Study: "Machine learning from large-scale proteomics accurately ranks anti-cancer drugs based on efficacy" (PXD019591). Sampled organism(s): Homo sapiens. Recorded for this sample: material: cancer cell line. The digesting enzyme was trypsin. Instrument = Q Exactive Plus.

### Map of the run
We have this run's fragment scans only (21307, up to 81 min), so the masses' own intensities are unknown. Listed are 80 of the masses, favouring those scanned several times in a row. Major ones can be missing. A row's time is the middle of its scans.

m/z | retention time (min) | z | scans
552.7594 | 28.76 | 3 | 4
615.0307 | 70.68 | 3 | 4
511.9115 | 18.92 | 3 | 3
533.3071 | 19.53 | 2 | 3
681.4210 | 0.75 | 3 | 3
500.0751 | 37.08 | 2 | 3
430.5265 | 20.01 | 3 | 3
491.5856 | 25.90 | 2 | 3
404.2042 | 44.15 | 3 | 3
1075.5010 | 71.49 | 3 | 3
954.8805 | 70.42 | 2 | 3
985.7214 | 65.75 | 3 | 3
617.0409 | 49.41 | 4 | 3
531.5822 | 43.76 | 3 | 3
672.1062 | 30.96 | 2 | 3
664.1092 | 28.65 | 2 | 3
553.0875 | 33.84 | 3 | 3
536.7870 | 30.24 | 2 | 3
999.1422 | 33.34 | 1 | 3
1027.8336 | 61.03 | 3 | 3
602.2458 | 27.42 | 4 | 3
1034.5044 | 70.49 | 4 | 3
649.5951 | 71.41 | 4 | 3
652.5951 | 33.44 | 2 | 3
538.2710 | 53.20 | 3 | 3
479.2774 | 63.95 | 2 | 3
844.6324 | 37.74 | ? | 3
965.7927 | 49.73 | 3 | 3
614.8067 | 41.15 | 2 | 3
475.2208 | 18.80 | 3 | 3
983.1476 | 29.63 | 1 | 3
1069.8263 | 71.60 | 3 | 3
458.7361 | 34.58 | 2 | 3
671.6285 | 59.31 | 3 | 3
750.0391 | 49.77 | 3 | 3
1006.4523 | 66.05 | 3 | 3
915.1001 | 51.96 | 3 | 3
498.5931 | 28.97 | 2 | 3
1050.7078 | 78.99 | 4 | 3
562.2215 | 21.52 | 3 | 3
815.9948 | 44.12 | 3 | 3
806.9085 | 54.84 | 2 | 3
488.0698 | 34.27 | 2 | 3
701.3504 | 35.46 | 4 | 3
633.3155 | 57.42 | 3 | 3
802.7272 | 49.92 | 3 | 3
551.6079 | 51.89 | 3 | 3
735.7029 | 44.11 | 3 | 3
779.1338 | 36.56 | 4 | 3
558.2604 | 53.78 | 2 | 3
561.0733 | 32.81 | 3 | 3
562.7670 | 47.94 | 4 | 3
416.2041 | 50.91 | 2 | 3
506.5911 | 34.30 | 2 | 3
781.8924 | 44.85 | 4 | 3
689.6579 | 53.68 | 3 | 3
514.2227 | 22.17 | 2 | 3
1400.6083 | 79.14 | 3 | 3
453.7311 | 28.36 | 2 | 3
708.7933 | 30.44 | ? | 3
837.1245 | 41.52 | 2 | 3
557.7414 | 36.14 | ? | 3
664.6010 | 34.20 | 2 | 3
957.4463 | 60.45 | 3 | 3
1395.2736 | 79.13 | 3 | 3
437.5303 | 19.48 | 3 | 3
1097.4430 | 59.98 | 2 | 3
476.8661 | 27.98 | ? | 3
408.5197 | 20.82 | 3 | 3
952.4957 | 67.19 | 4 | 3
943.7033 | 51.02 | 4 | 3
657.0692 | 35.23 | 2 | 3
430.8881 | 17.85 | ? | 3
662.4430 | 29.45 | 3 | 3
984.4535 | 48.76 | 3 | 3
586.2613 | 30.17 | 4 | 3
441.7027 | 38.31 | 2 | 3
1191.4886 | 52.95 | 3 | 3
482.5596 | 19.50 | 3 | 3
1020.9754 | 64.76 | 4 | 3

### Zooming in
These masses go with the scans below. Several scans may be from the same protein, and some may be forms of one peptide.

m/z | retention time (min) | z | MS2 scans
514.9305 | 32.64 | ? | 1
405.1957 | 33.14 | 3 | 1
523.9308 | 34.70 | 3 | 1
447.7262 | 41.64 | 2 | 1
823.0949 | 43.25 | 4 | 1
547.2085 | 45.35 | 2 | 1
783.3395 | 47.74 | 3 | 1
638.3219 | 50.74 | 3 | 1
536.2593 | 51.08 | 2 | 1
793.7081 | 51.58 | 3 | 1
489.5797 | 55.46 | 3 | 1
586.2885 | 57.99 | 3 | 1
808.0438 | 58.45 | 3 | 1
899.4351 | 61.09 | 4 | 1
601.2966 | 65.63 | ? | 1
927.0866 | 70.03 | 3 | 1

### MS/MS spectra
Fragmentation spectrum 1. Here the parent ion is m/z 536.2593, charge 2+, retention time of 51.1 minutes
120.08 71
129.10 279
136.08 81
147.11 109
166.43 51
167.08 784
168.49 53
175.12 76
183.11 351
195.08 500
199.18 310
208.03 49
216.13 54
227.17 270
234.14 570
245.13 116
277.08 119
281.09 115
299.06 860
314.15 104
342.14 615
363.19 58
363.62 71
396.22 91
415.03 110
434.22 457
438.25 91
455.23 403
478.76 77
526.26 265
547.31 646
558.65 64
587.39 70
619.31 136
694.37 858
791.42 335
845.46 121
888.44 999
ID: LS(ph)PFLAESK
Match confidence: 0.99
Could also be: none
Source protein: Trinucleotide repeat-containing gene 18 protein (TNRC18, O15417)
Peak annotations: 147.11 (y1), 234.14 (y2), 363.19 (y3), 434.22 (y4), 547.31 (y5), 694.37 (y6), 791.42 (y7), 396.22 (y7^2), 281.09 (b2), 129.10 (y1-H2O), 216.13 (y2-H2O), 183.11 (b2-H3PO4), 120.08 (immonium F)

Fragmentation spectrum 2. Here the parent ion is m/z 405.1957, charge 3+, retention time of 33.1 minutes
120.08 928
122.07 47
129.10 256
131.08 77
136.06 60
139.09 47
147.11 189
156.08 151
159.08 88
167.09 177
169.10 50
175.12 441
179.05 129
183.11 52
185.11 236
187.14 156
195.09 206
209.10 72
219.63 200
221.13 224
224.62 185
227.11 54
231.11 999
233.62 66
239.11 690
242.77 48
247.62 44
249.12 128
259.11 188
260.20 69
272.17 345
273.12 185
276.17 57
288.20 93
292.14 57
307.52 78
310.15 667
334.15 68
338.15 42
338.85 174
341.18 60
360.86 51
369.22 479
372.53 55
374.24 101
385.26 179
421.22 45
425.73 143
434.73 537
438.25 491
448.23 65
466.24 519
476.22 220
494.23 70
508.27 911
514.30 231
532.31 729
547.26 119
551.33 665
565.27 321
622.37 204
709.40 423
ID: THAPSALS(ph)PPR
Match confidence: 0.99
Could also be: none
Source protein: Trinucleotide repeat-containing gene 18 protein (TNRC18, O15417)
Peak annotations: 175.12 (y1), 272.17 (y2), 369.22 (y3), 239.11 (b2), 310.15 (b3), 494.23 (b5), 247.62 (b5^2), 565.27 (b6), 438.25 (y4-H3PO4), 219.63 (y4-H3PO4^2), 551.33 (y5-H3PO4), 276.17 (y5-H3PO4^2), 622.37 (y6-H3PO4), 709.40 (y7-H3PO4), 292.14 (b3-H2O), 476.22 (b5-H2O), 547.26 (b6-H2O), 466.24 (a5), 372.53 (parent-H3PO4^3)

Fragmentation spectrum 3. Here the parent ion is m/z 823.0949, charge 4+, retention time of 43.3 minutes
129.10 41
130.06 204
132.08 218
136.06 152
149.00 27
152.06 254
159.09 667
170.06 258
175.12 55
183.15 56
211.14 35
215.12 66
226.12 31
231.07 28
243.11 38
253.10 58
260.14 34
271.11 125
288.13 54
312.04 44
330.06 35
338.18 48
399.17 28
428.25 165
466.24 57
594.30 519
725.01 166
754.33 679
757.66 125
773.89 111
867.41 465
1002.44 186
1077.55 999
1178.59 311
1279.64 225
ID: WTEGQSNHSTGYES(ph)DNHTTPILC(cam)GAQYR
Match confidence: 0.30
Could also be: WTEGQSNHS(ph)TGYESDNHTTPILC(cam)GAQYR (0.25); WTEGQS(ph)NHSTGYESDNHTTPILC(cam)GAQYR (0.20); WTEGQSNHST(ph)GYESDNHTTPILC(cam)GAQYR (0.10)
Source protein: Wilms tumor protein (WT1, P19544)
Peak annotations, assuming the first: 175.12 (y1), 338.18 (y2), 466.24 (y3), 594.30 (y5), 754.33 (y6), 867.41 (y7), 1077.55 (y9), 1178.59 (y10), 1279.64 (y11), 288.13 (b2), 399.17 (b3-H2O), 260.14 (a2), 183.15 (int PI-CO), 211.14 (int PI), 159.09 (immonium W)

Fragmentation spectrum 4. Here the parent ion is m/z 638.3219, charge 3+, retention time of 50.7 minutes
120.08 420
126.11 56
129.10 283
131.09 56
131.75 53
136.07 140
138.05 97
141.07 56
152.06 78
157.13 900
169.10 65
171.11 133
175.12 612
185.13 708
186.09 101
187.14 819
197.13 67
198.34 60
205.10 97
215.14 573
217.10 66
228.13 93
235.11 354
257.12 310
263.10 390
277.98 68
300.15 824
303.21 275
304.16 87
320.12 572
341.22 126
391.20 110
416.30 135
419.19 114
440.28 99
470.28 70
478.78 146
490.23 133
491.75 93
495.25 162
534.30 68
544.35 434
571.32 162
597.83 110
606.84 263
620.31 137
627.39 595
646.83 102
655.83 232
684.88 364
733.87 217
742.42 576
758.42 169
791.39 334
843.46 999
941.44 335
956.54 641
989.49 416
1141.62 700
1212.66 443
ID: LADFGVAGQLTDT(ph)QIKR
Match confidence: 0.99
Could also be: none
Source protein: Serine/threonine-protein kinase 26 (STK26, Q9P289) (or a close relative)
Peak annotations: 175.12 (y1), 303.21 (y2), 416.30 (y3), 544.35 (y4), 941.44 (y7), 620.31 (y10^2), 655.83 (y11^2), 733.87 (y13^2), 185.13 (b2), 300.15 (b3), 627.39 (y5-H3PO4), 742.42 (y6-H3PO4), 843.46 (y7-H3PO4), 956.54 (y8-H3PO4), 478.78 (y8-H3PO4^2), 1141.62 (y10-H3PO4), 571.32 (y10-H3PO4^2), 1212.66 (y11-H3PO4), 606.84 (y11-H3PO4^2), 684.88 (y13-H3PO4^2), 758.42 (y14-H3PO4^2), 157.13 (a2), 171.11 (int VA), 186.09 (int GQ), 187.14 (int LT-CO), 197.13 (int LT-H2O), 205.10 (int FG), 215.14 (int LT), 228.13 (int GVA), 235.11 (int DF-CO), 257.12 (int AGQ), 263.10 (int DF), 304.16 (int FGV), 320.12 (int DFG), 120.08 (immonium F)

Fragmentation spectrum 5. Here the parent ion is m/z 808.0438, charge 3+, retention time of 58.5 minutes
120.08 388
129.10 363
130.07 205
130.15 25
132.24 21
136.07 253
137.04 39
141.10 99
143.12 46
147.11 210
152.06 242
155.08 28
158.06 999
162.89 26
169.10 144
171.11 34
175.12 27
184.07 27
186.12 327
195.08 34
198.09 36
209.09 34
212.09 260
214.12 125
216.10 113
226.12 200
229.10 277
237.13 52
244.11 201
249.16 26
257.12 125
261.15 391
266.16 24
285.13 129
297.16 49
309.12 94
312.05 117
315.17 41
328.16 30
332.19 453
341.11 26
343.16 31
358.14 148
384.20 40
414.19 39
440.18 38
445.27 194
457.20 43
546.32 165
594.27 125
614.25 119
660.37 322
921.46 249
ID: (carb)-NVNNEVHFFENNNFNTIANK
Match confidence: 0.80
Could also be: none
Source protein: Eukaryotic translation initiation factor 2A (EIF2A, Q9BY44), if the peptide is right
Peak annotations: 147.11 (y1), 261.15 (y2), 332.19 (y3), 445.27 (y4), 546.32 (y5), 660.37 (y6), 921.46 (y8), 158.06 (b1), 257.12 (b2), 614.25 (b5), 129.10 (y1-H2O), 315.17 (y3-NH3), 186.12 (int VN-CO), 198.09 (int NT-H2O), 214.12 (int VN), 216.10 (int NT), 237.13 (int VH), 285.13 (int HF), 328.16 (int VNN), 343.16 (int NEV), 358.14 (int NNE), 384.20 (int VHF), 457.20 (int VNNE), 120.08 (immonium F)

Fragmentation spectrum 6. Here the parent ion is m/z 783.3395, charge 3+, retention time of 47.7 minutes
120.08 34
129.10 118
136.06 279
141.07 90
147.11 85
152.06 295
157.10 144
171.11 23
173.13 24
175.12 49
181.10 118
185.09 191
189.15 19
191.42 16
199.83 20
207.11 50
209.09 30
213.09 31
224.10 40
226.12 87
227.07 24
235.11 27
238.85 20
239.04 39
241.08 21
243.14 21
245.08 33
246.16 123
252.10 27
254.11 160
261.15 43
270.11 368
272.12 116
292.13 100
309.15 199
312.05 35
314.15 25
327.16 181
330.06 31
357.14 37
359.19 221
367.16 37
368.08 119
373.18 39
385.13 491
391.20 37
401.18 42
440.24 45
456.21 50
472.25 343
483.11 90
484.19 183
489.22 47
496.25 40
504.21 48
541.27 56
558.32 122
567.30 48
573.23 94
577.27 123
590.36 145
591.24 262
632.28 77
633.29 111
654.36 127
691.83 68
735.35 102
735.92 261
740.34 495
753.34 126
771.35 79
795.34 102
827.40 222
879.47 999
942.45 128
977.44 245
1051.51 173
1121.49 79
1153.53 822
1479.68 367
ID: S(ph)AEDVSTVPTQPDNPFSHPDK
Match confidence: 0.99
Could also be: none
Source protein: Synaptotagmin-like protein 2 (SYTL2, Q9HCH5)
Peak annotations: 147.11 (y1), 359.19 (y3), 496.25 (y4), 827.40 (y7), 1153.53 (y10), 577.27 (y10^2), 1479.68 (y13), 740.34 (y13^2), 239.04 (b2), 368.08 (b3), 483.11 (b4), 129.10 (y1-H2O), 141.07 (b2-H3PO4), 270.11 (b3-H3PO4), 385.13 (b4-H3PO4), 771.35 (b8-H3PO4), 309.15 (int PTQ-H2O), 327.16 (int PTQ), 120.08 (immonium F)

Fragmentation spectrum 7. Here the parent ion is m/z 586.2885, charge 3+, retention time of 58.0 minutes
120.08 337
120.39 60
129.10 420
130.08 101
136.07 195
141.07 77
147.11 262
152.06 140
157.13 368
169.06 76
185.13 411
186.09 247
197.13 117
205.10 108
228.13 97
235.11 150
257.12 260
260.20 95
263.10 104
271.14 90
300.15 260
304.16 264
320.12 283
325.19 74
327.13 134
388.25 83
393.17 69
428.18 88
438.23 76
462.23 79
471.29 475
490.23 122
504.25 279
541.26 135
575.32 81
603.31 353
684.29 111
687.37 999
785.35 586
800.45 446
Compared with scan 4, this peptide measures about 156.10 Da lighter. The peaks in common include scan 4's b2 and b3. Shifted by that mass: that scan's y2 to 147.11 (y1 here), y3 to 260.20 (y2 here), y4 to 388.25 (y3 here), y7 to 785.35 (y6 here).
ID: LADFGVAGQLTDT(ph)QIK
Match confidence: 0.98
Could also be: none
Source protein: Serine/threonine-protein kinase 26 (STK26, Q9P289) (or a close relative)
Peak annotations: 147.11 (y1), 260.20 (y2), 388.25 (y3), 684.29 (y5), 785.35 (y6), 393.17 (y6^2), 185.13 (b2), 300.15 (b3), 504.25 (b5), 603.31 (b6), 130.08 (y1-NH3), 471.29 (y4-H3PO4), 687.37 (y6-H3PO4), 800.45 (y7-H3PO4), 157.13 (a2), 186.09 (int GQ), 205.10 (int FG), 228.13 (int GVA), 235.11 (int DF-CO), 257.12 (int AGQ), 263.10 (int DF), 304.16 (int FGV), 320.12 (int DFG), 120.08 (immonium F)

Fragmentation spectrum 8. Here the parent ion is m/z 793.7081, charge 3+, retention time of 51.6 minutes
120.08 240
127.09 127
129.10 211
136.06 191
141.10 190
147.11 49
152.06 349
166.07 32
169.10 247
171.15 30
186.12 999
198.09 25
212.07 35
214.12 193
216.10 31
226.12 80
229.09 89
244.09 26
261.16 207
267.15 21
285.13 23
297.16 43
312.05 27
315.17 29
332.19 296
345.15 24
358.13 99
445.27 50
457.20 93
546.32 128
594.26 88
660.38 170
ID: NVNNEVHFFENNNFNTIANK
Match confidence: 0.90
Could also be: none
Source protein: Eukaryotic translation initiation factor 2A (EIF2A, Q9BY44)
Peak annotations: 147.11 (y1), 261.16 (y2), 332.19 (y3), 445.27 (y4), 546.32 (y5), 214.12 (b2), 129.10 (y1-H2O), 315.17 (y3-NH3), 186.12 (a2), 198.09 (int NT-H2O), 216.10 (int NT), 229.09 (int NN), 244.09 (int NE), 285.13 (int HF), 358.13 (int NNE), 457.20 (int VNNE), 120.08 (immonium F)

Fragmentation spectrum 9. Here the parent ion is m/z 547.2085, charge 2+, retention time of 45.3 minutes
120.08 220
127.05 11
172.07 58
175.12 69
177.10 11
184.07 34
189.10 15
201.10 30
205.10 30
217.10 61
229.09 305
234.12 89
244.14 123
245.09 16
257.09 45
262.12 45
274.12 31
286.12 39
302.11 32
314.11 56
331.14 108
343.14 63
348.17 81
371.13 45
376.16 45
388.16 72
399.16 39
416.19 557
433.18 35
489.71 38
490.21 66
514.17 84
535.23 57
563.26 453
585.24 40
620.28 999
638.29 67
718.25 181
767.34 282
ID: GGNFGFGDS(ph)R
Match confidence: 0.99
Could also be: none
Source protein: Heterogeneous nuclear ribonucleoproteins A2/B1 (HNRNPA2B1, P22626)
Peak annotations: 175.12 (y1), 514.17 (y4), 718.25 (y6), 229.09 (b3), 376.16 (b4), 433.18 (b5), 244.14 (y2-H3PO4), 416.19 (y4-H3PO4), 563.26 (y5-H3PO4), 620.28 (y6-H3PO4), 767.34 (y7-H3PO4), 201.10 (a3), 348.17 (a4), 172.07 (int GN), 177.10 (int FG-CO), 205.10 (int FG), 234.12 (int NF-CO), 262.12 (int NF), 120.08 (immonium F)

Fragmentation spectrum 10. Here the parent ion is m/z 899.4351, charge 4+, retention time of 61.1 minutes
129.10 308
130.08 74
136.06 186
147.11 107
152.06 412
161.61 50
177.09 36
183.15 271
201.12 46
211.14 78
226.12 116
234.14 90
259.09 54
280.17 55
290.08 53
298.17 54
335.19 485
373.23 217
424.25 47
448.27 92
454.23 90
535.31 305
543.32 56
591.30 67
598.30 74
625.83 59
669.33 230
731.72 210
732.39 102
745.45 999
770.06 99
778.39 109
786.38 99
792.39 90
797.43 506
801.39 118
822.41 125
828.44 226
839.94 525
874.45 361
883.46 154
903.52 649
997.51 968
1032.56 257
ID: SREPQAKPQLDLSIDSLDLS(ph)C(cam)EEGTPLSITSK
Match confidence: 0.90
Could also be: none
Source protein: Nuclear mitotic apparatus protein 1 (NUMA1, Q14980)
Peak annotations: 147.11 (y1), 234.14 (y2), 335.19 (y3), 448.27 (y4), 535.31 (y5), 745.45 (y7), 373.23 (y7^2), 903.52 (y9), 1032.56 (y10), 598.30 (b5), 669.33 (b6), 797.43 (b7), 625.83 (b11^2), 839.94 (b15^2), 883.46 (b16^2), 997.51 (b18^2), 129.10 (y1-H2O), 130.08 (y1-NH3), 874.45 (b16-H2O^2), 183.15 (int PL-CO), 201.12 (int LS), 211.14 (int PL), 226.12 (int PQ), 259.09 (int EE), 290.08 (int C(cam)E), 454.23 (int PQLD)

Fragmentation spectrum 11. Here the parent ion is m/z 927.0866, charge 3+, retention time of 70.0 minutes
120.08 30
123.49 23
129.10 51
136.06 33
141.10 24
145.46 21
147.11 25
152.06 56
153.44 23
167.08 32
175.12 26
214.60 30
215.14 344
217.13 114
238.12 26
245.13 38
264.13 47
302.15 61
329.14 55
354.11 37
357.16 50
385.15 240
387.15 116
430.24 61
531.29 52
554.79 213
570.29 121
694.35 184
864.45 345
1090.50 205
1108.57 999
ID: S(ph)VSSVAGMGMDPSTAGGVPFGLYTPASR
Match confidence: 0.40
Could also be: SVS(ph)SVAGMGMDPSTAGGVPFGLYTPASR (0.30); SVSS(ph)VAGMGMDPSTAGGVPFGLYTPASR (0.10)
Source protein: E3 ubiquitin-protein ligase ZNRF1 (ZNRF1, Q8ND25)
Peak annotations, assuming the first: 175.12 (y1), 430.24 (y4), 531.29 (y5), 694.35 (y6), 864.45 (y8), 1108.57 (y10), 554.79 (y10^2), 354.11 (b3), 245.13 (y2-NH3), 570.29 (b7-H3PO4), 302.15 (int PFG), 120.08 (immonium F)

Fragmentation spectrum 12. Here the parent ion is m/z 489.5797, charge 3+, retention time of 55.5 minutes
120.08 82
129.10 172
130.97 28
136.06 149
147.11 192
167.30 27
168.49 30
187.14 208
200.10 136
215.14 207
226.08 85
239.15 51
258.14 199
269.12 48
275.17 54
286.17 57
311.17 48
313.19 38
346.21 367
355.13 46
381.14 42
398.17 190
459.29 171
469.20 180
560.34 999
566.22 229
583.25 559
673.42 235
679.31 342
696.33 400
ID: AS(ph)QEANLLTLAQK
Match confidence: 0.99
Could also be: none
Source protein: Mitotic deacetylase-associated SANT domain protein (MIDEAS, Q6PJG2)
Peak annotations: 147.11 (y1), 275.17 (y2), 346.21 (y3), 459.29 (y4), 560.34 (y5), 673.42 (y6), 129.10 (y1-H2O), 258.14 (y2-NH3), 269.12 (b3-H3PO4), 398.17 (b4-H3PO4), 469.20 (b5-H3PO4), 583.25 (b6-H3PO4), 696.33 (b7-H3PO4), 187.14 (int LT-CO), 200.10 (int AQ), 215.14 (int LT), 286.17 (int TLA), 313.19 (int LAQ)

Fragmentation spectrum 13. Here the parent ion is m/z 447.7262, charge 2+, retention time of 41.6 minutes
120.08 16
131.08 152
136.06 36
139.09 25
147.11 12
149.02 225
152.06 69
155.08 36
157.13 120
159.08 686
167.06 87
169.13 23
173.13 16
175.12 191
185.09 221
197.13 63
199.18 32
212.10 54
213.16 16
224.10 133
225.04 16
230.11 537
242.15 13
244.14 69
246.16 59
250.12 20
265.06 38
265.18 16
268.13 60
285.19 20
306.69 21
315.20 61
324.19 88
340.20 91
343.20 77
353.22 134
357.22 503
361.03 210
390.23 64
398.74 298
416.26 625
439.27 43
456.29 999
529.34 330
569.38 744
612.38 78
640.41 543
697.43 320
ID: SPT(ph)LGIAR
Match confidence: 0.60
Could also be: S(ph)PTLGIAR (0.35)
Source protein: Cell division cycle-associated protein 3 (CDCA3, Q99618)
Peak annotations, assuming the first: 175.12 (y1), 246.16 (y2), 416.26 (y4), 529.34 (y5), 265.18 (y5^2), 185.09 (b2), 612.38 (y6-H3PO4), 306.69 (y6-H3PO4^2), 268.13 (b3-H3PO4), 398.74 (parent-H3PO4^2), 242.15 (int GIA)

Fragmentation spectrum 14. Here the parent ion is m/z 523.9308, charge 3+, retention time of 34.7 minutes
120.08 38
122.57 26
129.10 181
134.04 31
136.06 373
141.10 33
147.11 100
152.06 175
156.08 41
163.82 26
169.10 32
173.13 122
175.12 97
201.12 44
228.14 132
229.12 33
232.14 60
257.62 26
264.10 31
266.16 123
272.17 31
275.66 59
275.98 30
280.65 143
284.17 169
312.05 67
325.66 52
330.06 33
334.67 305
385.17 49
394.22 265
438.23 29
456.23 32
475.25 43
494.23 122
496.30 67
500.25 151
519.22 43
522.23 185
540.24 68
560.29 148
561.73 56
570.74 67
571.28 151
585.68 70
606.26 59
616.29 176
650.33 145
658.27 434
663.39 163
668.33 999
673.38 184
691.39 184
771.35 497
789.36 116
ID: RAPS(ph)PSLLPASEHK
Match confidence: 0.98
Could also be: none
Source protein: SH3 and multiple ankyrin repeat domains protein 1 (SHANK1, Q9Y566)
Peak annotations: 147.11 (y1), 284.17 (y2), 500.25 (y4), 571.28 (y5), 668.33 (y6), 334.67 (y6^2), 228.14 (b2), 789.36 (b7), 129.10 (y1-H2O), 266.16 (y2-H2O), 650.33 (y6-H2O), 325.66 (y6-H2O^2), 394.22 (b4-H3PO4), 658.27 (b6-H2O), 691.39 (b7-H3PO4), 771.35 (b7-H2O), 141.10 (int AP-CO), 169.10 (int AP), 173.13 (int SL-CO), 201.12 (int SL), 385.17 (int PASE), 522.23 (int PASEH)

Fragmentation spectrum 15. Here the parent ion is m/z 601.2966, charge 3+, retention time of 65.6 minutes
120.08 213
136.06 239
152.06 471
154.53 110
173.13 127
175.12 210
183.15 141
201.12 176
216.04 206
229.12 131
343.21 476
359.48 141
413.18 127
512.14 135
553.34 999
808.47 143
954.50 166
ID: VESLESLYFT(ph)PIPAR
Match confidence: 0.40
Could also be: VESLESLY(ph)FTPIPAR (0.20); VESLES(ph)LYFTPIPAR (0.20); VES(ph)LESLYFTPIPAR (0.10)
Source protein: Nuclear mitotic apparatus protein 1 (NUMA1, Q14980)
Peak annotations, assuming the first: 175.12 (y1), 343.21 (y3), 553.34 (y5), 229.12 (b2), 201.12 (a2), 120.08 (immonium F)

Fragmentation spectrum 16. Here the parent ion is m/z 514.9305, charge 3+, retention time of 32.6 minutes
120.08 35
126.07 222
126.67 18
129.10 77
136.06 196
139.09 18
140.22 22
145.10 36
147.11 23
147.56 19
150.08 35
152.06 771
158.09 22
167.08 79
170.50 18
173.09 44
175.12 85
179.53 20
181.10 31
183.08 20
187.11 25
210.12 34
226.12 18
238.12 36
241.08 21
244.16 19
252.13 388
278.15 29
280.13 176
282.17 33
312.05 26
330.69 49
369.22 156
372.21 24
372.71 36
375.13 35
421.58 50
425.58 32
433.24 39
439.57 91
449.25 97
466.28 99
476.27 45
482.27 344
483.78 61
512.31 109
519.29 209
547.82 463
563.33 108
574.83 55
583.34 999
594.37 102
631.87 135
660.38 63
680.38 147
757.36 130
ID: (ac)-AS(ph)PAASSVRPPRPK
Match confidence: 0.99
Could also be: none
Source protein: PRKR-interacting protein 1 (PRKRIP1, Q9H875)
Peak annotations: 147.11 (y1), 244.16 (y2), 594.37 (y5), 512.31 (y9^2), 547.82 (y10^2), 583.34 (y11^2), 631.87 (y12^2), 421.58 (y12^3), 129.10 (y1-H2O), 574.83 (y11-NH3^2), 183.08 (b2-H3PO4), 280.13 (b3-H3PO4), 482.27 (parent-H3PO4^3)

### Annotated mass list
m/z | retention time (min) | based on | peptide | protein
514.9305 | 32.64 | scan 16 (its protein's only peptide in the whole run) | (ac)-AS(ph)PAASSVRPPRPK | PRKRIP1 (rests on one peptide)
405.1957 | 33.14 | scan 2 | THAPSALS(ph)PPR | TNRC18
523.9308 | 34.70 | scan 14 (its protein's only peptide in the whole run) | RAPS(ph)PSLLPASEHK | SHANK1 (rests on one peptide)
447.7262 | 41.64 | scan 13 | SPT(ph)LGIAR (site uncertain) | CDCA3
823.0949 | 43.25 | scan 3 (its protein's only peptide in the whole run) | WTEGQSNHSTGYES(ph)DNHTTPILC(cam)GAQYR (site uncertain) | WT1 (rests on one peptide)
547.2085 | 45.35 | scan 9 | GGNFGFGDS(ph)R | HNRNPA2B1
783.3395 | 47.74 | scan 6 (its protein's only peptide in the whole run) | S(ph)AEDVSTVPTQPDNPFSHPDK | SYTL2 (rests on one peptide)
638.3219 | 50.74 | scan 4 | LADFGVAGQLTDT(ph)QIKR | STK26 (or a close relative)
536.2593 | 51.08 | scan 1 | LS(ph)PFLAESK | TNRC18
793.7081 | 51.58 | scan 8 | NVNNEVHFFENNNFNTIANK | EIF2A
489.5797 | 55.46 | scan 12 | AS(ph)QEANLLTLAQK | MIDEAS
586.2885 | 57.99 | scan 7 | LADFGVAGQLTDT(ph)QIK | STK26 (or a close relative)
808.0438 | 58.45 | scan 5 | (carb)-NVNNEVHFFENNNFNTIANK (uncertain) | EIF2A, if the peptide is right
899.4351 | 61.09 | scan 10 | SREPQAKPQLDLSIDSLDLS(ph)C(cam)EEGTPLSITSK | NUMA1
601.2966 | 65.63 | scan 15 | VESLESLYFT(ph)PIPAR (site uncertain) | NUMA1
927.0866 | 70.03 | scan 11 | S(ph)VSSVAGMGMDPSTAGGVPFGLYTPASR (site uncertain) | ZNRF1

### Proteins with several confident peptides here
- Scans 1 and 2: 2 peptides of Trinucleotide repeat-containing gene 18 protein (TNRC18, O15417). These scans cover residues 262-270 and 1533-1543 of its 2968 residues.
- Scans 4 and 7: 2 peptides of Serine/threonine-protein kinase 26 (STK26, Q9P289). These scans cover residues 160-176 of its 416 residues. Each could also come from a close relative.
- Scans 10 and 15: 2 peptides of Nuclear mitotic apparatus protein 1 (NUMA1, Q14980). These scans cover residues 1709-1740 and 1767-1781 of its 2115 residues.